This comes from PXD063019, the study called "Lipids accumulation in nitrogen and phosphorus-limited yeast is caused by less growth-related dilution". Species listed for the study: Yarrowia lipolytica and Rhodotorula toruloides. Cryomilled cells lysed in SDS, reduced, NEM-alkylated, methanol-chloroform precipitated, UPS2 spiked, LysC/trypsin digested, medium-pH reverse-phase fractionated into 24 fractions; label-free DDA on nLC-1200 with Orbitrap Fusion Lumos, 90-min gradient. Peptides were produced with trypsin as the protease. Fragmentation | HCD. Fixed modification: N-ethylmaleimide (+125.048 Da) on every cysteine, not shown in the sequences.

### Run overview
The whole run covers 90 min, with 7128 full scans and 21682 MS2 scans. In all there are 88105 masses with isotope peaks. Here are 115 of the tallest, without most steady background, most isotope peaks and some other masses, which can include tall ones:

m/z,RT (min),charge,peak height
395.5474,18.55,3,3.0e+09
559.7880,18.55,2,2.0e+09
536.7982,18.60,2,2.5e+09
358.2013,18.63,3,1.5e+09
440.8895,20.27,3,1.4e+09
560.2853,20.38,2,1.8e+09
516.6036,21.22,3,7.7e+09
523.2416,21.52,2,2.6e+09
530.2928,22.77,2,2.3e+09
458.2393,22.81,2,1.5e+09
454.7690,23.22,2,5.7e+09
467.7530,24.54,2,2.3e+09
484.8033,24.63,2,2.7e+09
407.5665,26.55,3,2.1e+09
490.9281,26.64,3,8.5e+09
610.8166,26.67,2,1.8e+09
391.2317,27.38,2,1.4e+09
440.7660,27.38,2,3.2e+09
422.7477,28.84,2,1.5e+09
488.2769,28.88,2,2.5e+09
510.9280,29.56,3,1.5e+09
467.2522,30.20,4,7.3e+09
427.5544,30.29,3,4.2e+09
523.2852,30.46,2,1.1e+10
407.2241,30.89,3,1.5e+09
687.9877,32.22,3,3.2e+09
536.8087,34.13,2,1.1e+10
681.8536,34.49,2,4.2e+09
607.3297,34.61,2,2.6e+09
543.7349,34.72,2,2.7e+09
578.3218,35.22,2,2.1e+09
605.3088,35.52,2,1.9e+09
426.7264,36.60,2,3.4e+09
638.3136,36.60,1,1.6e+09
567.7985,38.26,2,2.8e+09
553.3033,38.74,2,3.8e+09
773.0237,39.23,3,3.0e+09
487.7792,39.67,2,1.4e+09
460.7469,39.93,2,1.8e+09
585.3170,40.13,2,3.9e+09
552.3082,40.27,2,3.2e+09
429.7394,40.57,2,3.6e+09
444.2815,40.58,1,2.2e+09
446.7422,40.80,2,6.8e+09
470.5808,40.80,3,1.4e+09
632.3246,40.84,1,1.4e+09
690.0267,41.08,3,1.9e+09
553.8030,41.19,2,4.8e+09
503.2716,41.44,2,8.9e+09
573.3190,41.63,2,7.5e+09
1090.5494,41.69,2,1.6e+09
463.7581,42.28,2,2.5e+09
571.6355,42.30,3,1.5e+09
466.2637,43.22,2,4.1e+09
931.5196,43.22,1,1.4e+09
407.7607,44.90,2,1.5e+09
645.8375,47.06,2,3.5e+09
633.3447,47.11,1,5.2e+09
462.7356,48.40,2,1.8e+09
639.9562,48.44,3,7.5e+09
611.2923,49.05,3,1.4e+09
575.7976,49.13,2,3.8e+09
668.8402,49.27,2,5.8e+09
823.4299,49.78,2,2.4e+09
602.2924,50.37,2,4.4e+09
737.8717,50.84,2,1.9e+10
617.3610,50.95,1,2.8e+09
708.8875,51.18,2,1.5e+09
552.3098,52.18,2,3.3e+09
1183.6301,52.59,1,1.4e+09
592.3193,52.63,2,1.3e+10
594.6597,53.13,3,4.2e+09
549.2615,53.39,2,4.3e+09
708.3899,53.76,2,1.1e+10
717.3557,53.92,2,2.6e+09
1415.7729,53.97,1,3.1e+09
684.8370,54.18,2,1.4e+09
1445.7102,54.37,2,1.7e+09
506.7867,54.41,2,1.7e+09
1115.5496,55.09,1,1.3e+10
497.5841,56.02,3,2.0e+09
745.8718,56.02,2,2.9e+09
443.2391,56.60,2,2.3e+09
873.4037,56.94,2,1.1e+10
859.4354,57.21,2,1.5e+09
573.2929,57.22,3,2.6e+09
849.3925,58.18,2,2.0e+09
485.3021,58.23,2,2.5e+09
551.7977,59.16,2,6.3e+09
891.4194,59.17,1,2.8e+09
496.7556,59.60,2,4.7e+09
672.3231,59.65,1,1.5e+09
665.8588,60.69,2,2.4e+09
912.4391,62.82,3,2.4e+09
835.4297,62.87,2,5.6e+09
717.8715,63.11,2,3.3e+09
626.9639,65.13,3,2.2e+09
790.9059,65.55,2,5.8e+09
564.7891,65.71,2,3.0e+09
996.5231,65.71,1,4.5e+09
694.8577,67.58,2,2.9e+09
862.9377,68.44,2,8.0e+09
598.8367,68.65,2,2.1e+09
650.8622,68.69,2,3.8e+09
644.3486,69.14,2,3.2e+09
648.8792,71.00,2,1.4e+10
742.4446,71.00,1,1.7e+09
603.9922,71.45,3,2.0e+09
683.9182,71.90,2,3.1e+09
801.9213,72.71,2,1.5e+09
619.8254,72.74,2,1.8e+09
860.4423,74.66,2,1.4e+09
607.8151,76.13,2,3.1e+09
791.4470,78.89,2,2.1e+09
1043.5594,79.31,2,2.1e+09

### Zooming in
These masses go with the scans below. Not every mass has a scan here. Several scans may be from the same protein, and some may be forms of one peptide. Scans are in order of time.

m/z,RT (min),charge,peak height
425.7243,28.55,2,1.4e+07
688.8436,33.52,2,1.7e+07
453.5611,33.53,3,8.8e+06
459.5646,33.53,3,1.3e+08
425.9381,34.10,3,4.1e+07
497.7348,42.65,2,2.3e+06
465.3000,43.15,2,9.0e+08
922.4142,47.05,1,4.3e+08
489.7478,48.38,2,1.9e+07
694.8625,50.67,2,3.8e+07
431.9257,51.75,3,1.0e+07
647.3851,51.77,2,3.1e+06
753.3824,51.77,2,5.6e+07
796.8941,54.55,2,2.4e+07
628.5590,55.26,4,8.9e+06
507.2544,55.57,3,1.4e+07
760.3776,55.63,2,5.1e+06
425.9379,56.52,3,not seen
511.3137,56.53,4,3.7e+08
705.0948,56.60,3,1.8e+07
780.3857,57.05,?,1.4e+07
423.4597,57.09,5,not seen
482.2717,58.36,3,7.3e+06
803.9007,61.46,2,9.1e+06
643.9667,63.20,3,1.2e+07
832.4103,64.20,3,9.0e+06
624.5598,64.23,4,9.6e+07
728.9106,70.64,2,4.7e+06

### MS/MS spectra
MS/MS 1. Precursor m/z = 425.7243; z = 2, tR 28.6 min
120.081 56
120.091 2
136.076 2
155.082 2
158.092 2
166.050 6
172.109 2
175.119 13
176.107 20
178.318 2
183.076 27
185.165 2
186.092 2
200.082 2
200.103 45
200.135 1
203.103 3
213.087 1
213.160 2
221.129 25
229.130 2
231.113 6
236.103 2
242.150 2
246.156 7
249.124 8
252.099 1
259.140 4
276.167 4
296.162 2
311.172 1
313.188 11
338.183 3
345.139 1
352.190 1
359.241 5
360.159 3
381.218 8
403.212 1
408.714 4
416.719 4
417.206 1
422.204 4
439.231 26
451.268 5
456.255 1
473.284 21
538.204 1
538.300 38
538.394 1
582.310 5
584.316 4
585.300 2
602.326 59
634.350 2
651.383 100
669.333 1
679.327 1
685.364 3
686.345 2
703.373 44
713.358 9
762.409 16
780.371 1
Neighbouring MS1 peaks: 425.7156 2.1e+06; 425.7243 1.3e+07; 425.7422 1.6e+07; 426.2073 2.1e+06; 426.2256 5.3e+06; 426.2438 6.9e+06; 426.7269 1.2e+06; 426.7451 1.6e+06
Ion assignments: no assignments
Shortlist: no peptide assigned

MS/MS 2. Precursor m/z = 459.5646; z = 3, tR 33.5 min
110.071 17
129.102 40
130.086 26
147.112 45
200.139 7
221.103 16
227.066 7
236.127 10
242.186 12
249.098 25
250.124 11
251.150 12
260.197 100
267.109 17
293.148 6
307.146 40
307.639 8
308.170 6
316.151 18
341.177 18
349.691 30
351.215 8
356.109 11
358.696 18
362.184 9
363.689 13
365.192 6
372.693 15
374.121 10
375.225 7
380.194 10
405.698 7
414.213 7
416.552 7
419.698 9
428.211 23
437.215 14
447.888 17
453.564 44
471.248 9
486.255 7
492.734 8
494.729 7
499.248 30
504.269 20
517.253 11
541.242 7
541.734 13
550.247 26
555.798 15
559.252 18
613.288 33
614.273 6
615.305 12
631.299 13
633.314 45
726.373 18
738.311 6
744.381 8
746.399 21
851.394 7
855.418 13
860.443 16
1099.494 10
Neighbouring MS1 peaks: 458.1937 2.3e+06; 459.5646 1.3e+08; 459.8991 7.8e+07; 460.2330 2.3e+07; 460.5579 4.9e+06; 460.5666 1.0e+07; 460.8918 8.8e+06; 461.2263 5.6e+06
Ion assignments:
* 110.071 = imm. H
* 129.102 = y1-H2O
* 130.086 = y1-NH3
* 147.112 = y1
* 242.186 = y2-H2O
* 249.098 = b2-H2O
* 250.124 = b4-H2O 2+
* 251.150 = HL internal
* 260.197 = y2
* 267.109 = b2
* 307.146 = b5-H2O 2+
* 307.639 = b5-NH3 2+
* 316.151 = b5 2+
* 356.109 = EED-H2O internal
* 362.184 = b3-H2O
* 363.689 = b6-H2O 2+
* 365.192 = y6-NH3 2+
* 372.693 = b6 2+
* 374.121 = EED internal
* 375.225 = y3
* 380.194 = b3
* 416.552 = y10 3+
* 428.211 = b7-H2O 2+
* 437.215 = b7 2+
* 453.564 = prec-H2O 3+
* 486.255 = y4-H2O
* 492.734 = b8-H2O 2+
* 499.248 = y8 2+
* 504.269 = y4
* 517.253 = b4
* 550.247 = b9-H2O 2+
* 555.798 = y9 2+
* 559.252 = b9 2+
* 613.288 = b5-H2O
* 614.273 = b5-NH3
* 615.305 = y5-H2O
* 631.299 = b5
* 633.314 = y5
* 726.373 = b6-H2O
* 744.381 = b6
* 746.399 = y6
* 855.418 = b7-H2O
* 860.443 = y7
* 1099.494 = b9-H2O
Shortlist:
  EHLHNLEEDLK (0.99)

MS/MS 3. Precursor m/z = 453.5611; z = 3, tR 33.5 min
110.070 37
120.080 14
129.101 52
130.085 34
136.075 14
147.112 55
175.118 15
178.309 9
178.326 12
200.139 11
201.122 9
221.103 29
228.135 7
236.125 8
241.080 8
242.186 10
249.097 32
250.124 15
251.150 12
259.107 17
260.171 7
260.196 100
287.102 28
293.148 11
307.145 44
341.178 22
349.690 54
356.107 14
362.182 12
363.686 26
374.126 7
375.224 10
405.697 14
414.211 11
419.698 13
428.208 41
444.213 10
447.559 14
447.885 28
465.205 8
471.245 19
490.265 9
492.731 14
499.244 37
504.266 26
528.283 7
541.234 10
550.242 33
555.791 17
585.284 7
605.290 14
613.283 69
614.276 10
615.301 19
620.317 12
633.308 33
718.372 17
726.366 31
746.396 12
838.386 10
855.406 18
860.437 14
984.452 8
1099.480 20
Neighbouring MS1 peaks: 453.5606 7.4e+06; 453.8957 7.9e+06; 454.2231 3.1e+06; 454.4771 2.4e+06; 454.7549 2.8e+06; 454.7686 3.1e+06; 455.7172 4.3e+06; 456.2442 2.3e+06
Against scan 2, this peptide measures about 18.01 Da lighter. The peaks in common include scan 2's y1, y2, y3, y4, y5, y6, y7 and y9 2+. Shifted by that mass, divided by the ion's charge: scan 2's b2 to 249.097, b3 to 362.182, b4 to 499.244, b5 to 613.283, b5 2+ to 307.145.
Ion assignments:
* 110.070 = imm. H
* 129.101 = y1-H2O
* 130.085 = y1-NH3
* 147.112 = y1
* 200.139 = NL-CO internal
* 221.103 = a2
* 228.135 = NL internal
* 242.186 = y2-H2O
* 249.097 = b2
* 250.124 = b4 2+
* 251.150 = HL internal
* 260.196 = y2
* 307.145 = b5 2+
* 362.182 = b3
* 363.686 = b6 2+
* 375.224 = y3
* 419.698 = b7-NH3 2+
* 428.208 = b7 2+
* 447.559 = prec-H2O 3+
* 447.885 = prec-NH3 3+
* 471.245 = a4
* 492.731 = b8 2+
* 499.244 = b4
* 504.266 = y4
* 541.234 = b9-H2O 2+
* 550.242 = b9 2+
* 555.791 = y9 2+
* 585.284 = a5
* 613.283 = b5
* 615.301 = y5-H2O
* 633.308 = y5
* 726.366 = b6
* 746.396 = y6
* 838.386 = b7-NH3
* 855.406 = b7
* 860.437 = y7
* 984.452 = b8
* 1099.480 = b9
Shortlist:
  (pyro)-EHLHNLEEDLK (0.75)

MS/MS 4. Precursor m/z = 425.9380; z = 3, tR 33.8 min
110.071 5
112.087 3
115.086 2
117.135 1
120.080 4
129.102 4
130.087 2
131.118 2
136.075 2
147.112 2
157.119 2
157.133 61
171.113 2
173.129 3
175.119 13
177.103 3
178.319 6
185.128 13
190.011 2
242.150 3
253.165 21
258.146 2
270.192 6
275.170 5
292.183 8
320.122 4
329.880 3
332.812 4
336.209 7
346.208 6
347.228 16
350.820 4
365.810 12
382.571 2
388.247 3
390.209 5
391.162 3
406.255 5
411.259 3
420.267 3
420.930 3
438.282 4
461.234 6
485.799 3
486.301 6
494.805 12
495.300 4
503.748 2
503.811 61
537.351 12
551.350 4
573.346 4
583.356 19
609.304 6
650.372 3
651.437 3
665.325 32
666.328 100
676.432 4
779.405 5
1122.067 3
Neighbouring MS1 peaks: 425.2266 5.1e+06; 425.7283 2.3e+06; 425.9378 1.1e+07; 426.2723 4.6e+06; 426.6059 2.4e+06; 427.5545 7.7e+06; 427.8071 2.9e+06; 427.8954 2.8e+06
Ion assignments:
* 112.087 = imm. R-NH3
* 175.119 = y1
* 253.165 = b2-NH3
* 270.192 = b2
* 292.183 = y5 2+
* 336.209 = y9 3+
* 347.228 = b6 2+
* 420.267 = prec-NH3 3+
* 438.282 = b4
* 485.799 = b9-H2O 2+
* 486.301 = y4
* 494.805 = b9 2+
* 495.300 = y9-NH3 2+
* 503.811 = y9 2+
* 537.351 = b5
* 551.350 = b10 2+
* 573.346 = y10-NH3 2+
* 583.356 = y5
* 676.432 = b6-NH3
Shortlist:
  LRPAVRPPTIR (0.99)

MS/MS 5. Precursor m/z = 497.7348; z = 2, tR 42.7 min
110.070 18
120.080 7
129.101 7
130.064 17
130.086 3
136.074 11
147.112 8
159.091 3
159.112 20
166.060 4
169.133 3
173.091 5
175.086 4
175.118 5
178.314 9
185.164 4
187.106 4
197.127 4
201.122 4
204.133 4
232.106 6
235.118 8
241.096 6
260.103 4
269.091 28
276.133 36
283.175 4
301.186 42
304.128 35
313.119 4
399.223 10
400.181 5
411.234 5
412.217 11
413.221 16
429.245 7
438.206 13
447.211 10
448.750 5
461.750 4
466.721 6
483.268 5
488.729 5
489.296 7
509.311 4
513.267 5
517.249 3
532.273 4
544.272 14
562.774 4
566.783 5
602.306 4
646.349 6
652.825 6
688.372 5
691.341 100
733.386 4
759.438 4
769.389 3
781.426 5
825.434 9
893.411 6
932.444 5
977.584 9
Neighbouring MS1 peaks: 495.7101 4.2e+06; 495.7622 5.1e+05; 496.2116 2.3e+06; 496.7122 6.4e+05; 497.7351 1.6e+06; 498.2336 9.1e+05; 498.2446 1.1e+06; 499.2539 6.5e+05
Ion assignments:
* 120.080 = imm. F
* 129.101 = y1-H2O
* 130.086 = y1-NH3
* 147.112 = y1
* 159.091 = imm. W
* 187.106 = y2-NH3
* 204.133 = y2
* 276.133 = a2
* 283.175 = y3-H2O
* 301.186 = y3
* 304.128 = b2
* 411.234 = y4-H2O
* 412.217 = y4-NH3
* 429.245 = y4
* 438.206 = y7-H2O 2+
* 447.211 = y7 2+
* 488.729 = prec-H2O 2+
* 544.272 = y5
* 691.341 = y6
* 893.411 = y7
Shortlist:
  TW(ox)FDQPGK (0.90)

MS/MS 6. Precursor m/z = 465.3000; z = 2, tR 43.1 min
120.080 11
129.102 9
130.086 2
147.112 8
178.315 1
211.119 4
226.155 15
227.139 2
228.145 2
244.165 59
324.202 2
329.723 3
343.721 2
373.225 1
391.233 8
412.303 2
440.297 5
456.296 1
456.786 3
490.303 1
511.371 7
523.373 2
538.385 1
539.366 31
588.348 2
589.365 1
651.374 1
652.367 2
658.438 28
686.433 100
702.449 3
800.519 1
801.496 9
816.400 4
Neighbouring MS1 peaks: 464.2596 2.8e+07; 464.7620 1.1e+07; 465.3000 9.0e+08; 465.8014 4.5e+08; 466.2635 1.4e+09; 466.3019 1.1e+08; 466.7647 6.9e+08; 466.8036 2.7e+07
Ion assignments:
* 120.080 = imm. F
* 129.102 = y1-H2O
* 130.086 = y1-NH3
* 147.112 = y1
* 211.119 = b2-NH3
* 226.155 = y2-H2O
* 227.139 = y2-NH3
* 228.145 = b2
* 244.165 = y2
* 324.202 = b3-NH3
* 343.721 = b6 2+
* 373.225 = y3-H2O
* 391.233 = y3
* 412.303 = a4
* 440.297 = b4
* 456.296 = prec-H2O 2+
* 456.786 = prec-NH3 2+
* 490.303 = y4
* 511.371 = a5
* 539.366 = b5
* 589.365 = y5
* 658.438 = a6
* 686.433 = b6
* 702.449 = y6
Shortlist:
  ARLVVFPK (0.99)

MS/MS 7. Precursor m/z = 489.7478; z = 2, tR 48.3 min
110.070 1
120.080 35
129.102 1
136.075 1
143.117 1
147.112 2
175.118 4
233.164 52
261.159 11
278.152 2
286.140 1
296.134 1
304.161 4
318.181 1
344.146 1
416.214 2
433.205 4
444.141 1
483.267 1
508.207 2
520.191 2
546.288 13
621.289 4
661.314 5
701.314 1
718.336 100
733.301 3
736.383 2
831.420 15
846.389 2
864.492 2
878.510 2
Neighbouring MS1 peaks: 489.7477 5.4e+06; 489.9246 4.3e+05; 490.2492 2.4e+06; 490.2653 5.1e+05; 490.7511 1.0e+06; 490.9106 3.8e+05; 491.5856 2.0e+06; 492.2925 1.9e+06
Ion assignments:
* 120.080 = imm. F
* 175.118 = y1
* 233.164 = a2
* 261.159 = b2
* 286.140 = LGD internal
* 304.161 = y2
* 318.181 = b3
* 416.214 = y7 2+
* 433.205 = b4
* 546.288 = b5
* 661.314 = y5
* 701.314 = y6-NH3
* 718.336 = y6
* 831.420 = y7
Shortlist:
  FLGDLEER (0.99)

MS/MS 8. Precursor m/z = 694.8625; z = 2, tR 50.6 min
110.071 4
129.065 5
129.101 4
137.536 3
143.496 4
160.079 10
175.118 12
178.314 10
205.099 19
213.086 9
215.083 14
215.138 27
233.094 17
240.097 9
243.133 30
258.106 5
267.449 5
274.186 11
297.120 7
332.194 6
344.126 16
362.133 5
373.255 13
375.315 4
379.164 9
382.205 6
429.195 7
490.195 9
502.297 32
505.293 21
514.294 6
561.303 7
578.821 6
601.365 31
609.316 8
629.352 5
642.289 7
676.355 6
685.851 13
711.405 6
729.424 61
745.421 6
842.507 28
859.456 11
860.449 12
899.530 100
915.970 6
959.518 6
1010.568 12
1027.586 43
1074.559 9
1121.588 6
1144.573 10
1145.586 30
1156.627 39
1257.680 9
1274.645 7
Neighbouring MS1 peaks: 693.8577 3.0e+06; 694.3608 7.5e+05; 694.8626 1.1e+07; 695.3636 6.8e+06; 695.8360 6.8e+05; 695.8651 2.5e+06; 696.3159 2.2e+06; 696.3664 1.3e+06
Ion assignments:
* 175.118 = y1
* 205.099 = a2
* 215.083 = b2-H2O
* 233.094 = b2
* 240.097 = EQ-H2O internal
* 258.106 = EQ internal
* 274.186 = y2
* 344.126 = b3-H2O
* 362.133 = b3
* 373.255 = y3
* 490.195 = b4
* 502.297 = y4
* 505.293 = y9-H2O 2+
* 514.294 = y9 2+
* 578.821 = y10 2+
* 601.365 = y5
* 642.289 = b6-H2O
* 685.851 = prec-H2O 2+
* 711.405 = y6-H2O
* 729.424 = y6
* 842.507 = y7
* 899.530 = y8
* 1010.568 = y9-NH3
* 1027.586 = y9
* 1156.627 = y10
* 1257.680 = y11
Shortlist:
  MTEQGLQVEVVR (0.99)

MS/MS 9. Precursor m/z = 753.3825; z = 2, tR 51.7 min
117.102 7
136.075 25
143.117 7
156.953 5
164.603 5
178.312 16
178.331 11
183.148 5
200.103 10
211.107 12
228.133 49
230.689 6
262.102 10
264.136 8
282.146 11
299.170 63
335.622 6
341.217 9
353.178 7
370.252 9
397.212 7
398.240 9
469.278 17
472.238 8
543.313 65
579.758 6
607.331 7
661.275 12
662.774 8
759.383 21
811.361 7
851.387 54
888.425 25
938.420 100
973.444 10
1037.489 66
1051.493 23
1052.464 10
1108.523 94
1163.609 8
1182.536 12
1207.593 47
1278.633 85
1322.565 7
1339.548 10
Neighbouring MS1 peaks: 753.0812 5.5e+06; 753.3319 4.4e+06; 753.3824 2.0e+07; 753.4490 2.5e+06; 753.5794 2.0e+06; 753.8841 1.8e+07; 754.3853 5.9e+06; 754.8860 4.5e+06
Ion assignments:
* 200.103 = QA internal
* 211.107 = b2-NH3
* 228.133 = b2
* 282.146 = b3-NH3
* 299.170 = b3
* 341.217 = AVAV internal
* 398.240 = b4
* 469.278 = b5
* 851.387 = y7
* 938.420 = y8
* 1037.489 = y9
* 1108.523 = y10
* 1207.593 = y11
* 1278.633 = y12
Shortlist:
  VQAVAVSPESFESR (0.90)

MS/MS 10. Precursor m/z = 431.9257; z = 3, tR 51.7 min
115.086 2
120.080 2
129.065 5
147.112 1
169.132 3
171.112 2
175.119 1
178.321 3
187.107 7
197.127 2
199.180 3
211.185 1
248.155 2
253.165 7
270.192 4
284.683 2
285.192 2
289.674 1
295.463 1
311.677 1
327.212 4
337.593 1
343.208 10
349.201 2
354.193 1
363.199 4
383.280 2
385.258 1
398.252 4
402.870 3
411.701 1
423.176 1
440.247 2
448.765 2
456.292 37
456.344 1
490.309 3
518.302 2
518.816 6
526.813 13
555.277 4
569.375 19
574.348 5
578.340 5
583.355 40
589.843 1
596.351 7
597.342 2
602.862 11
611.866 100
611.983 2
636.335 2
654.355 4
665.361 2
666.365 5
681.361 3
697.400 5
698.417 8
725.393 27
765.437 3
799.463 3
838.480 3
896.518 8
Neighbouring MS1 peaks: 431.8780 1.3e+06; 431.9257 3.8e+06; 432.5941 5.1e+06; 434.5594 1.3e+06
Ion assignments:
* 129.065 = b2
* 171.112 = GL internal
* 187.107 = y2
* 248.155 = b5 2+
* 270.192 = LR internal
* 285.192 = y5 2+
* 289.674 = b6-H2O 2+
* 327.212 = GLR internal
* 343.208 = y3
* 354.193 = b7-H2O 2+
* 363.199 = b7 2+
* 398.252 = b4
* 440.247 = y8-NH3 2+
* 448.765 = y8 2+
* 456.292 = y4
* 518.302 = y9-NH3 2+
* 526.813 = y9 2+
* 569.375 = y5
* 574.348 = y10-H2O 2+
* 578.340 = b6-H2O
* 583.355 = y10 2+
* 596.351 = b6
* 602.862 = b11 2+
* 611.866 = y11 2+
* 697.400 = a7
* 698.417 = y6
* 725.393 = b7
* 799.463 = y7
* 838.480 = b8
* 896.518 = y8
Shortlist:
  AGLRPTELLRPA (0.99)

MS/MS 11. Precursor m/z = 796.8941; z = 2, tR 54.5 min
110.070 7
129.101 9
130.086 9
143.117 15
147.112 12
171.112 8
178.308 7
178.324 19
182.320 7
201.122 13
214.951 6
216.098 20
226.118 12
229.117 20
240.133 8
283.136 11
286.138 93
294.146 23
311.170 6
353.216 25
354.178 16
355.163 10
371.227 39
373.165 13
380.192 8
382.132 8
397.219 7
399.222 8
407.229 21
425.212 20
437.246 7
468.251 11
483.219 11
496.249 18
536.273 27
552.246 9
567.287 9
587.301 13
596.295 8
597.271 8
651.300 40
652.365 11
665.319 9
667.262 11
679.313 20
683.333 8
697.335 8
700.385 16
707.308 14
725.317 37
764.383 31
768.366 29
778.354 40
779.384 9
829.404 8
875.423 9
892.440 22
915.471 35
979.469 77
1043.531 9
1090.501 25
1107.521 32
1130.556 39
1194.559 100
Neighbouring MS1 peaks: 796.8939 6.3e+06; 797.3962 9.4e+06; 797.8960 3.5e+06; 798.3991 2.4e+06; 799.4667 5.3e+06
Ion assignments:
* 129.101 = y1-H2O
* 130.086 = y1-NH3
* 143.117 = GL-CO internal
* 147.112 = y1
* 171.112 = GL internal
* 201.122 = a2
* 216.098 = SQ internal
* 229.117 = b2
* 286.138 = b3
* 294.146 = y2
* 371.227 = a4
* 399.222 = b4
* 407.229 = y3
* 536.273 = y4
* 587.301 = y5-CH4SO
* 596.295 = b6-H2O
* 651.300 = y5
* 683.333 = b7-H2O
* 700.385 = y6-CH4SO
* 764.383 = y6
* 829.404 = b8
* 875.423 = y7-NH3
* 892.440 = y7
* 915.471 = y8-CH4SO
* 979.469 = y8
* 1043.531 = y9-CH4SO
* 1090.501 = y9-NH3
* 1107.521 = y9
* 1130.556 = y10-CH4SO
* 1194.559 = y10
Shortlist:
  LDGLSQSQIDELM(ox)K (0.99)

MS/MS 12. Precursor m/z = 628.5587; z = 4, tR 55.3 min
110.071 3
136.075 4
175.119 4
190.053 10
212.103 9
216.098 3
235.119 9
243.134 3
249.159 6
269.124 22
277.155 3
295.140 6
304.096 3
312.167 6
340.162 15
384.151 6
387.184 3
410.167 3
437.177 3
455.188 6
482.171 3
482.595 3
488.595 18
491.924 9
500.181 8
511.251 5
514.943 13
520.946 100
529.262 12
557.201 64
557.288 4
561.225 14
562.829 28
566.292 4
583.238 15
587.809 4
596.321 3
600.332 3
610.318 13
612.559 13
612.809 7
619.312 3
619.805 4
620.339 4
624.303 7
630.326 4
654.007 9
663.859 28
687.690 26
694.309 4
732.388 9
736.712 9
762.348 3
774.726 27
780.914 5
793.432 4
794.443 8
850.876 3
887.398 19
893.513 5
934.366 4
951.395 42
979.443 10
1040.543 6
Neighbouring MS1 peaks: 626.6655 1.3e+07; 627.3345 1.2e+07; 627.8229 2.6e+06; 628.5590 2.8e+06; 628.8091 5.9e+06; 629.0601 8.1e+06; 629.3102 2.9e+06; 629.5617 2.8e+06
Ion assignments:
* 110.071 = imm. H
* 175.119 = y1
* 190.053 = b1
* 235.119 = PH internal
* 243.134 = LE internal
* 304.096 = b2
* 437.177 = DPHS internal
* 488.595 = y12 3+
* 520.946 = y13 3+
* 562.829 = y9 2+
* 612.559 = prec-CH4SO 4+
* 612.809 = prec-CH4SO 4+ isotope
* 620.339 = y10 2+
* 624.303 = prec-NH3 4+
* 630.326 = y16 3+
* 654.007 = y17 3+
* 663.859 = y11 2+
* 687.690 = y18 3+
* 732.388 = y12 2+
* 736.712 = y19 3+
* 774.726 = y20 3+
* 780.914 = y13 2+
* 887.398 = b8-CH4SO
* 934.366 = b8-NH3
* 951.395 = b8
Shortlist:
  (ac)-M(ox)NFTAGRDPHSDPLNLENIRR (0.99)

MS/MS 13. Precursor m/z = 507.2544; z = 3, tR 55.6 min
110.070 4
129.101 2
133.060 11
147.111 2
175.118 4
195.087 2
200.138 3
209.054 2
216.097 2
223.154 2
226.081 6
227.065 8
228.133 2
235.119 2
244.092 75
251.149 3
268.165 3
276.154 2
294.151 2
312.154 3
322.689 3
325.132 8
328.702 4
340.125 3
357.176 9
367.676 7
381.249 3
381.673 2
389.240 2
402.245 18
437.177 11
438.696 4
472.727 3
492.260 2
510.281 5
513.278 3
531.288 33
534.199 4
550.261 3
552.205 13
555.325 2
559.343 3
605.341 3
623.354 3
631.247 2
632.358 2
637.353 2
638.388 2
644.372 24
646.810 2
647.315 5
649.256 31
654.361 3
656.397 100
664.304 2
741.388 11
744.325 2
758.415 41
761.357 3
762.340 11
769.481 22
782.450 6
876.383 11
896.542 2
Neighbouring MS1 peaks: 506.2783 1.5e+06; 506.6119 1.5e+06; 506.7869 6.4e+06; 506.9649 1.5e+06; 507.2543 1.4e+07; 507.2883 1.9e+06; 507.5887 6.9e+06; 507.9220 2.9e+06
Ion assignments:
* 110.070 = imm. H
* 175.118 = y1
* 200.138 = LN-CO internal
* 216.097 = EN-CO internal
* 226.081 = EN-H2O internal
* 228.133 = LN internal
* 235.119 = PH internal
* 244.092 = EN internal
* 322.689 = y5 2+
* 325.132 = b6 2+
* 340.125 = HSD internal
* 357.176 = NLE internal
* 381.673 = b7 2+
* 402.245 = y3
* 437.177 = b4
* 438.696 = b8 2+
* 513.278 = y4-H2O
* 531.288 = y4
* 534.199 = b5-H2O
* 552.205 = b5
* 631.247 = b6-H2O
* 644.372 = y5
* 647.315 = PHSDPL internal
* 649.256 = b6
* 741.388 = y6-NH3
* 744.325 = b7-H2O
* 758.415 = y6
* 762.340 = b7
* 876.383 = b8
Shortlist:
  DPHSDPLNLENIR (0.99)

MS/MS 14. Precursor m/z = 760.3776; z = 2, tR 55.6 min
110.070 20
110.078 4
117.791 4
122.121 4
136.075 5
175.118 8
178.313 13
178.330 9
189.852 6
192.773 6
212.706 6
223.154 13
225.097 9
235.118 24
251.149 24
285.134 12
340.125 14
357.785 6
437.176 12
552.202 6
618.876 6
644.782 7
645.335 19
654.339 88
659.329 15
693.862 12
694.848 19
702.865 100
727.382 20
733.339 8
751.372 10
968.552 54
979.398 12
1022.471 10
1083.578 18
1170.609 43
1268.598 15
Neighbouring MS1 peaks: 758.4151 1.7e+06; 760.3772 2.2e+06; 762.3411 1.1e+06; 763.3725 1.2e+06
Same neutral mass as scan 13, at another charge and at about the same time. The peaks in common include scan 13's b4, b5 and y1.
Ion assignments:
* 110.070 = imm. H
* 175.118 = y1
* 225.097 = HS internal
* 235.118 = PH internal
* 340.125 = HSD internal
* 437.176 = b4
* 552.202 = b5
* 645.335 = y11-H2O 2+
* 654.339 = y11 2+
* 693.862 = y12-H2O 2+
* 702.865 = y12 2+
* 751.372 = prec-H2O 2+
* 968.552 = y8
* 1083.578 = y9
* 1170.609 = y10
Shortlist:
  DPHSDPLNLENIR (0.99)

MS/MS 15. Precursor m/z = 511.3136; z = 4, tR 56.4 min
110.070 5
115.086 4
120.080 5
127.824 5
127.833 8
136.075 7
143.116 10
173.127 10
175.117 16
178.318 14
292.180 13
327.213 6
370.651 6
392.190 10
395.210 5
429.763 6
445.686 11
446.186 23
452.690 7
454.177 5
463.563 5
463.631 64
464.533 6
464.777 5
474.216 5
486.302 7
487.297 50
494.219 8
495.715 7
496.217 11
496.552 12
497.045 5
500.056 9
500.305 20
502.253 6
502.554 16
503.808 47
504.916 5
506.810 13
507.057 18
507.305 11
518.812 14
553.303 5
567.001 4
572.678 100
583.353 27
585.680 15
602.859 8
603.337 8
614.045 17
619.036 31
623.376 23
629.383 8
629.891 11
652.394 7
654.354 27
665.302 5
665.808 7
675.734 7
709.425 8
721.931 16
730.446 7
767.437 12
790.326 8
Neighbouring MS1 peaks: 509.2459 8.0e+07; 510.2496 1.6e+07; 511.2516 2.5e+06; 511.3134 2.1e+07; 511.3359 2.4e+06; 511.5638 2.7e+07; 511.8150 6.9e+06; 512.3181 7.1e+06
Relative to scan 4, this peptide measures about 766.43 Da heavier. Recurring here: that scan's y1, y4, y5, y5 2+ and y9 2+. Shifted by that mass, divided by the ion's charge: that scan's b6 2+ to 730.446 (b13 2+ here).
Ion assignments:
* 143.116 = a2
* 175.117 = y1
* 292.180 = y5 2+
* 327.213 = b3
* 429.763 = y15 4+
* 463.631 = y12 3+
* 486.302 = y4
* 487.297 = b13 3+
* 503.808 = y9 2+
* 506.810 = prec-H2O 4+
* 507.057 = prec-NH3 4+
* 507.305 = b5-H2O
* 518.812 = b9 2+
* 572.678 = y15 3+
* 583.353 = y5
* 585.680 = b16 3+
* 602.859 = b11 2+
* 623.376 = b17 3+
* 629.891 = y11-NH3 2+
* 652.394 = b12 2+
* 654.354 = b6
* 721.931 = b13-NH3 2+
* 730.446 = b13 2+
* 767.437 = b7
Shortlist:
  GLRPTELLRPAVRPPTIR (0.99)

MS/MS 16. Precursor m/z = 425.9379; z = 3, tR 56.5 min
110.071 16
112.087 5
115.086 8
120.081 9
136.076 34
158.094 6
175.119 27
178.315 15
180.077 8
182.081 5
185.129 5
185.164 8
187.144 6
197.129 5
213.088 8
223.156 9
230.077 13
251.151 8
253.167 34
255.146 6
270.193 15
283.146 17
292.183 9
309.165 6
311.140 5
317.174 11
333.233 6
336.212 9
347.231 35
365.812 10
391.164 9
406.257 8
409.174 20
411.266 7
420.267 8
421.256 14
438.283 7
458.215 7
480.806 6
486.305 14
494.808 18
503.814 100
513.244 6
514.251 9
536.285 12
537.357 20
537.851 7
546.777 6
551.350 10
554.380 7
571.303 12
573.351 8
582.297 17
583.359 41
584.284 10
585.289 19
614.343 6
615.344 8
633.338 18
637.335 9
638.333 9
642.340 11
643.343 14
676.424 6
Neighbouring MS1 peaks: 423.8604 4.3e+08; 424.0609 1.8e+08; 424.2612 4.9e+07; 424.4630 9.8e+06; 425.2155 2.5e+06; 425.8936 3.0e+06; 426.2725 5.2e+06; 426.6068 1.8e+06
The same precursor as scan 4, but 23 min later. Recurring here: scan 4's b9 2+, b10 2+, y1, y4, y5, y5 2+, y9 2+ and y9 3+.
Ion assignments:
* 112.087 = imm. R-NH3
* 158.094 = y1-NH3
* 175.119 = y1
* 253.167 = b2-NH3
* 270.193 = b2
* 292.183 = y5 2+
* 336.212 = y9 3+
* 347.231 = b6 2+
* 420.267 = prec-NH3 3+
* 421.256 = b4-NH3
* 438.283 = b4
* 486.305 = y4
* 494.808 = b9 2+
* 503.814 = y9 2+
* 537.357 = b5
* 551.350 = b10 2+
* 573.351 = y10-NH3 2+
* 583.359 = y5
* 676.424 = b6-NH3
Shortlist:
  LRPAVRPPTIR (0.99)

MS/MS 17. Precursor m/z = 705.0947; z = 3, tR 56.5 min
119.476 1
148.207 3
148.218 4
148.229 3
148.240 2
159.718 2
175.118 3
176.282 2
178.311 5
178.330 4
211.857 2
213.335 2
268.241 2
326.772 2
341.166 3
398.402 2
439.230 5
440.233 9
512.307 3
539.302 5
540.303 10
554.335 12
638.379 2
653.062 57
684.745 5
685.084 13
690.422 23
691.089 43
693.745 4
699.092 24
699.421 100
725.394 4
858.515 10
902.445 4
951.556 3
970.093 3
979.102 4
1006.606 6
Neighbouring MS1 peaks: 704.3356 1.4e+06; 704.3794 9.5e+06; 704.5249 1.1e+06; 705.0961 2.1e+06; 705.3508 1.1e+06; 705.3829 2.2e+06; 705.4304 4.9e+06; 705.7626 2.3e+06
Relative to scan 15, this peptide measures about 71.04 Da heavier. Shared peaks include that scan's y1. Shifted by that mass, divided by the ion's charge: scan 15's b6 to 725.394 (b7 here), b9 2+ to 554.335 (b10 2+ here), b11 2+ to 638.379 (b12 2+ here).
Ion assignments:
* 175.118 = y1
* 554.335 = b10 2+
* 638.379 = b12 2+
* 699.092 = prec-H2O 3+
* 699.421 = prec-NH3 3+
* 725.394 = b7
* 858.515 = y15 2+
* 951.556 = b9
* 970.093 = b18 2+
* 1006.606 = y9
Shortlist:
  AGLRPTELLRPAVRPPTIR (0.90)

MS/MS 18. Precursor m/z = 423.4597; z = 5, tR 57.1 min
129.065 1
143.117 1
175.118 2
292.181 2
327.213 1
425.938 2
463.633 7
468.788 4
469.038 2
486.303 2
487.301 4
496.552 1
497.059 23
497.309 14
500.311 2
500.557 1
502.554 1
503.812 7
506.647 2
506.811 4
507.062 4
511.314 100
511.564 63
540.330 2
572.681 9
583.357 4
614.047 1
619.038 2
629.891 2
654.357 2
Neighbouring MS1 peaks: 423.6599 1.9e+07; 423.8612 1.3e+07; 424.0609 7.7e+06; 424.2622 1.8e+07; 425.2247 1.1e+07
Relative to scan 15, the neutral mass is about 71.04 Da heavier. The peaks in common include scan 15's y1, y4, y5, y5 2+, y9 2+, y12 3+ and y15 3+.
Ion assignments:
* 129.065 = b2
* 175.118 = y1
* 292.181 = y5 2+
* 425.938 = y11 3+
* 463.633 = y12 3+
* 486.303 = y4
* 503.812 = y9 2+
* 506.647 = y13 3+
* 540.330 = y14 3+
* 572.681 = y15 3+
* 583.357 = y5
* 629.891 = y11-NH3 2+
Shortlist:
  AGLRPTELLRPAVRPPTIR (0.90)

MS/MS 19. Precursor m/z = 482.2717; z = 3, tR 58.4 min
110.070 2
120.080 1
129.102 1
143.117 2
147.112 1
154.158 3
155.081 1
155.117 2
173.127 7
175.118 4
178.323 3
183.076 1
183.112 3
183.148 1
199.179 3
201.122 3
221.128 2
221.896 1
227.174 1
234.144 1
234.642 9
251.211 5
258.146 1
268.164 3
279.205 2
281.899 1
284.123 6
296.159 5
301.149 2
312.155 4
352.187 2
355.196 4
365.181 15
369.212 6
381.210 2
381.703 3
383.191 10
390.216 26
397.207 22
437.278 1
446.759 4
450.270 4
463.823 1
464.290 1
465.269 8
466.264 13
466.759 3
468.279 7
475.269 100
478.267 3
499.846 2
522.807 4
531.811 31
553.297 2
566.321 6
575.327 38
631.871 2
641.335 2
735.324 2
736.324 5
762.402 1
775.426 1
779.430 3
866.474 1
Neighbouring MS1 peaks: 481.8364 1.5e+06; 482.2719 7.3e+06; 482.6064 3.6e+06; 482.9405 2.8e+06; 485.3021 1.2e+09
Ion assignments:
* 110.070 = imm. H
* 155.081 = a2
* 173.127 = LS-CO internal
* 175.118 = y1
* 183.076 = b2
* 183.112 = LS-H2O internal
* 201.122 = LS internal
* 234.642 = y3 2+
* 258.146 = SIG internal
* 268.164 = a3
* 296.159 = b3
* 312.155 = PVD internal
* 355.196 = a4
* 365.181 = b4-H2O
* 381.210 = y6-H2O 2+
* 381.703 = y6-NH3 2+
* 383.191 = b4
* 390.216 = y6 2+
* 446.759 = y7 2+
* 450.270 = y3-H2O
* 466.264 = y8-H2O 2+
* 466.759 = y8-NH3 2+
* 468.279 = y3
* 475.269 = y8 2+
* 478.267 = b5-H2O
* 522.807 = y9-H2O 2+
* 531.811 = y9 2+
* 553.297 = b6
* 566.321 = y10-H2O 2+
* 575.327 = y10 2+
* 631.871 = y11 2+
* 762.402 = y6-NH3
* 779.430 = y6
Shortlist:
  (pyro)-EALSIGIPVDHRR (0.75)

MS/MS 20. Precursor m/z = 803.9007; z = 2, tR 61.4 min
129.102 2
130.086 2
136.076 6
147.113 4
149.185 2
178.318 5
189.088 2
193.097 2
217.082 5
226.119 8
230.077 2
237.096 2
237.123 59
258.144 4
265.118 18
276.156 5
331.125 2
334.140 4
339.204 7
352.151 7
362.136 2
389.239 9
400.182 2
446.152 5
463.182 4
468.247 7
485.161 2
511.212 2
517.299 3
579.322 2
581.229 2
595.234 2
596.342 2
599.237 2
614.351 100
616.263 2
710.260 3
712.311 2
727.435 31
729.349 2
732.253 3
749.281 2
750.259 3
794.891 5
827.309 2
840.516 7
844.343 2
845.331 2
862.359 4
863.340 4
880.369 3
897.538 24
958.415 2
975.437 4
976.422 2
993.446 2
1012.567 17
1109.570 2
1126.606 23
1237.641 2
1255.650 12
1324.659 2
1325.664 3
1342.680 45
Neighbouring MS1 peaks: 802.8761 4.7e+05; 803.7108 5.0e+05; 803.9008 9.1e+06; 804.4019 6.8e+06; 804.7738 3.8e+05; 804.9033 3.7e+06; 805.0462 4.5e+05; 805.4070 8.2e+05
Ion assignments:
* 129.102 = y1-H2O
* 130.086 = y1-NH3
* 136.076 = imm. Y
* 147.113 = y1
* 189.088 = SE-CO internal
* 217.082 = SE internal
* 226.119 = PQ internal
* 230.077 = ND internal
* 237.123 = a2
* 258.144 = y2-H2O
* 265.118 = b2
* 276.156 = y2
* 331.125 = SEN internal
* 334.140 = b3-H2O
* 339.204 = LPQ internal
* 352.151 = b3
* 389.239 = y3
* 400.182 = NDGL internal
* 446.152 = SEND internal
* 463.182 = b4-H2O
* 468.247 = PQLE internal
* 517.299 = y4
* 595.234 = b5
* 596.342 = y5-H2O
* 614.351 = y5
* 710.260 = b6
* 727.435 = y6
* 749.281 = b7-H2O
* 750.259 = b7-NH3
* 794.891 = prec-H2O 2+
* 840.516 = y7
* 862.359 = b8-H2O
* 863.340 = b8-NH3
* 880.369 = b8
* 897.538 = y8
* 975.437 = b9-H2O
* 976.422 = b9-NH3
* 993.446 = b9
* 1012.567 = y9
* 1109.570 = y10-NH3
* 1126.606 = y10
* 1237.641 = y11-H2O
* 1255.650 = y11
* 1324.659 = y12-H2O
* 1325.664 = y12-NH3
* 1342.680 = y12
Shortlist:
  TYSENDGLLPQLEK (0.99)

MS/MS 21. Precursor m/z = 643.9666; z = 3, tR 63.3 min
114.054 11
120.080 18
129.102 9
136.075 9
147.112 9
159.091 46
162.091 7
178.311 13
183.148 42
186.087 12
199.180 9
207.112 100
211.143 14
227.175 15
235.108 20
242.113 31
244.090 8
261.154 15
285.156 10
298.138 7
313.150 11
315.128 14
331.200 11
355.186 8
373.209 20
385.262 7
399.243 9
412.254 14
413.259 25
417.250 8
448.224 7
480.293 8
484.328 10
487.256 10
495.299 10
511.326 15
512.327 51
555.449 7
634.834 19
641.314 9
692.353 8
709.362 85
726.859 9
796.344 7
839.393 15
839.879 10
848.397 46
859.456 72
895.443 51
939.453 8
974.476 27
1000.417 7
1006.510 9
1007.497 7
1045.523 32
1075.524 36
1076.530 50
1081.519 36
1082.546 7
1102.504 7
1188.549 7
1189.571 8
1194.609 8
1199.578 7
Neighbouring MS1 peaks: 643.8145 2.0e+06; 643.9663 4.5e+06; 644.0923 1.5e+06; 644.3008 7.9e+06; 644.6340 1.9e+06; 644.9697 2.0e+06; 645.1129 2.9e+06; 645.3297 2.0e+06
Ion assignments:
* 120.080 = imm. F
* 129.102 = y1-H2O
* 147.112 = y1
* 159.091 = imm. W
* 207.112 = a2
* 235.108 = b2
* 261.154 = y2
* 355.186 = y6 2+
* 448.224 = y7 2+
* 641.314 = y10 2+
* 709.362 = y6
* 726.859 = y12 2+
* 839.393 = y14-H2O 2+
* 839.879 = y14-NH3 2+
* 848.397 = y14 2+
* 895.443 = y7
* 1081.519 = y8
* 1194.609 = y9
Shortlist:
  SFNEGNSLWWPDHVNK (0.99)

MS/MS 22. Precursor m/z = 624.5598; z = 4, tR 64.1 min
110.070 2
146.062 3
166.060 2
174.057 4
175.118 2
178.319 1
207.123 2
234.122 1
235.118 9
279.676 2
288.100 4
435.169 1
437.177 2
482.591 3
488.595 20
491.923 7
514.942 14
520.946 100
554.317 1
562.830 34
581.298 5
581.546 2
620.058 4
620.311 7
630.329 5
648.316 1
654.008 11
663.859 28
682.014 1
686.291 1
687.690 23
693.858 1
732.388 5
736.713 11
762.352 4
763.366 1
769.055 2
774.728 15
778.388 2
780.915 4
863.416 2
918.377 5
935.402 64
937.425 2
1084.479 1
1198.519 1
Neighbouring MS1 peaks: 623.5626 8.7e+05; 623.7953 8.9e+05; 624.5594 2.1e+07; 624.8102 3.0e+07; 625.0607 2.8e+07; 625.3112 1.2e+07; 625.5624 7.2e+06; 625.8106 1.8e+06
Against scan 12, this peptide measures about 16.00 Da lighter. Recurring here: scan 12's y12 3+, y13 2+, y13 3+, y16 3+, y17 3+, y18 3+, y19 3+ and y20 3+. Shifted by that mass: scan 12's b1 to 174.057, b2 to 288.100, b8 to 935.402.
Ion assignments:
* 110.070 = imm. H
* 146.062 = a1
* 174.057 = b1
* 175.118 = y1
* 207.123 = PH-CO internal
* 235.118 = PH internal
* 279.676 = y4 2+
* 288.100 = b2
* 435.169 = b3
* 437.177 = DPHS internal
* 488.595 = y12 3+
* 520.946 = y13 3+
* 554.317 = y9-NH3 2+
* 562.830 = y9 2+
* 581.298 = y20 4+
* 581.546 = y20 4+ isotope
* 620.058 = prec-H2O 4+
* 620.311 = prec-H2O 4+ isotope
* 630.329 = y16 3+
* 654.008 = y17 3+
* 663.859 = y11 2+
* 686.291 = b12 2+
* 687.690 = y18 3+
* 732.388 = y12 2+
* 736.713 = y19 3+
* 774.728 = y20 3+
* 780.915 = y13 2+
* 918.377 = b8-NH3
* 935.402 = b8
Shortlist:
  (ac)-MNFTAGRDPHSDPLNLENIRR (0.98)

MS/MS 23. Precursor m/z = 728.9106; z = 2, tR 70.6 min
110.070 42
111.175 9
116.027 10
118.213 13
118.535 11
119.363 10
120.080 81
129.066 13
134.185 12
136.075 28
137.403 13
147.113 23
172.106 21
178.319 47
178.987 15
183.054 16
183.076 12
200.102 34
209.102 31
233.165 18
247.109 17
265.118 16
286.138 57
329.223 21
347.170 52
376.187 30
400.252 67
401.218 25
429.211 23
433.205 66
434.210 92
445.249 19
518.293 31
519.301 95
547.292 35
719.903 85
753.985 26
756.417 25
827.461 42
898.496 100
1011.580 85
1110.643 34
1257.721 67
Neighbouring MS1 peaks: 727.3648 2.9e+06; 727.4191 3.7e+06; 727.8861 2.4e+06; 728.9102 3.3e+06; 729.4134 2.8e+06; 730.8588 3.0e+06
Ion assignments:
* 120.080 = imm. F
* 147.113 = y1
* 172.106 = a2
* 183.076 = b2-NH3
* 200.102 = b2
* 347.170 = b3
* 400.252 = y4
* 429.211 = b4-NH3
* 719.903 = prec-H2O 2+
* 756.417 = y7
* 827.461 = y8
* 898.496 = y9
* 1011.580 = y10
* 1110.643 = y11
* 1257.721 = y12
Shortlist:
  QAFVLAAQN(deam)IPGVK (0.55)
  QAFVLAAQ(deam)NIPGVK (0.45)
These differ only in where the modification sits.

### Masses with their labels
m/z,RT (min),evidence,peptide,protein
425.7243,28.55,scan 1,unknown,-
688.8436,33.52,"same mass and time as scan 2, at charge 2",EHLHNLEEDLK,Putative GAMM1 protein (A0A0K3CN47)
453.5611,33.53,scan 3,(pyro)-EHLHNLEEDLK (uncertain),"Putative GAMM1 protein (A0A0K3CN47), if the peptide is right"
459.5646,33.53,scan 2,EHLHNLEEDLK,Putative GAMM1 protein (A0A0K3CN47)
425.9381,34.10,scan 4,LRPAVRPPTIR,BY PROTMAP: gi|472587440|gb|EMS24939.1| 60S ribosomal protein l13 [Rhodosporidium toruloides NP11] (A0A0K3CAL3)
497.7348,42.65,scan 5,TW(ox)FDQPGK,BY PROTMAP: gi|472587440|gb|EMS24939.1| 60S ribosomal protein l13 [Rhodosporidium toruloides NP11] (A0A0K3CAL3)
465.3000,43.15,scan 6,ARLVVFPK,BY PROTMAP: gi|472587440|gb|EMS24939.1| 60S ribosomal protein l13 [Rhodosporidium toruloides NP11] (A0A0K3CAL3)
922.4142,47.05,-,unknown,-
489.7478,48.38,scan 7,FLGDLEER,UDP-N-acetylglucosamine transferase subunit ALG13 (A0A0K3CC72)
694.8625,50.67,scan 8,MTEQGLQVEVVR,UDP-N-acetylglucosamine transferase subunit ALG13 (A0A0K3CC72)
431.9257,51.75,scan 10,AGLRPTELLRPA,BY PROTMAP: gi|472587440|gb|EMS24939.1| 60S ribosomal protein l13 [Rhodosporidium toruloides NP11] (A0A0K3CAL3)
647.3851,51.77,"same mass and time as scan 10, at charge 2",AGLRPTELLRPA,BY PROTMAP: gi|472587440|gb|EMS24939.1| 60S ribosomal protein l13 [Rhodosporidium toruloides NP11] (A0A0K3CAL3)
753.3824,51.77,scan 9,VQAVAVSPESFESR,Putative GAMM1 protein (A0A0K3CN47)
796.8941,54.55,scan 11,LDGLSQSQIDELM(ox)K,Chorismate mutase (A0A2T0A0R8)
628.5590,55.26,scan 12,(ac)-M(ox)NFTAGRDPHSDPLNLENIRR,Chorismate mutase (A0A2T0A0R8)
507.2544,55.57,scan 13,DPHSDPLNLENIR,Chorismate mutase (A0A2T0A0R8)
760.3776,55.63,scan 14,DPHSDPLNLENIR,Chorismate mutase (A0A2T0A0R8)
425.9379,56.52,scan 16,LRPAVRPPTIR,BY PROTMAP: gi|472587440|gb|EMS24939.1| 60S ribosomal protein l13 [Rhodosporidium toruloides NP11] (A0A0K3CAL3)
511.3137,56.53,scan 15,GLRPTELLRPAVRPPTIR,BY PROTMAP: gi|472587440|gb|EMS24939.1| 60S ribosomal protein l13 [Rhodosporidium toruloides NP11] (A0A0K3CAL3)
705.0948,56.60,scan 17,AGLRPTELLRPAVRPPTIR,BY PROTMAP: gi|472587440|gb|EMS24939.1| 60S ribosomal protein l13 [Rhodosporidium toruloides NP11] (A0A0K3CAL3)
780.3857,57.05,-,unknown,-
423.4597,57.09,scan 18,AGLRPTELLRPAVRPPTIR,BY PROTMAP: gi|472587440|gb|EMS24939.1| 60S ribosomal protein l13 [Rhodosporidium toruloides NP11] (A0A0K3CAL3)
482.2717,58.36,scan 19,(pyro)-EALSIGIPVDHRR (uncertain),"BY PROTMAP: gi|472587440|gb|EMS24939.1| 60S ribosomal protein l13 [Rhodosporidium toruloides NP11] (A0A0K3CAL3), if the peptide is right"
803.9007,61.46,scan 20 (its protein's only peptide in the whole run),TYSENDGLLPQLEK,MYND-type domain-containing protein (A0A2T0A5B1) (rests on one peptide)
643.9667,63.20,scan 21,SFNEGNSLWWPDHVNK,"Fructose-1,6-bisphosphatase (A0A0K3CLG1)"
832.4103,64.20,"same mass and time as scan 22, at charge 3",(ac)-MNFTAGRDPHSDPLNLENIRR,Chorismate mutase (A0A2T0A0R8)
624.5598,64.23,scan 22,(ac)-MNFTAGRDPHSDPLNLENIRR,Chorismate mutase (A0A2T0A0R8)
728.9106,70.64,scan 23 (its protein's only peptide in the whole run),QAFVLAAQN(deam)IPGVK (site uncertain),Large ribosomal subunit protein uL4m (A0A0K3C9C1) (rests on one peptide)

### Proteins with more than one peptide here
- Scans 2 and 9: 2 peptides of Putative GAMM1 protein (FGENESH: predicted gene_11.247, A0A0K3CN47). These scans cover residues 238-248 and 272-285 of its 337 residues. Scan 3 may belong here too.
- Scans 4, 5, 6, 10, 15, 16, 17 and 18: 6 peptides of BY PROTMAP: gi|472587440|gb|EMS24939.1| 60S ribosomal protein l13 [Rhodosporidium toruloides NP11] (FGENESH: predicted gene_2.717, A0A0K3CAL3). These scans cover residues 30-37, 52-70 and 127-134 of its 217 residues. Scan 19 may belong here too.
- Scans 7 and 8: 2 peptides of UDP-N-acetylglucosamine transferase subunit ALG13 (FGENESH: predicted gene_3.529, A0A0K3CC72). These scans cover residues 57-76 of its 191 residues.
- Scans 11, 12, 13, 14 and 22: 3 peptides of Chorismate mutase (AAT19DRAFT_9704, A0A2T0A0R8). These scans cover residues 1-21 and 271-284 of its 286 residues.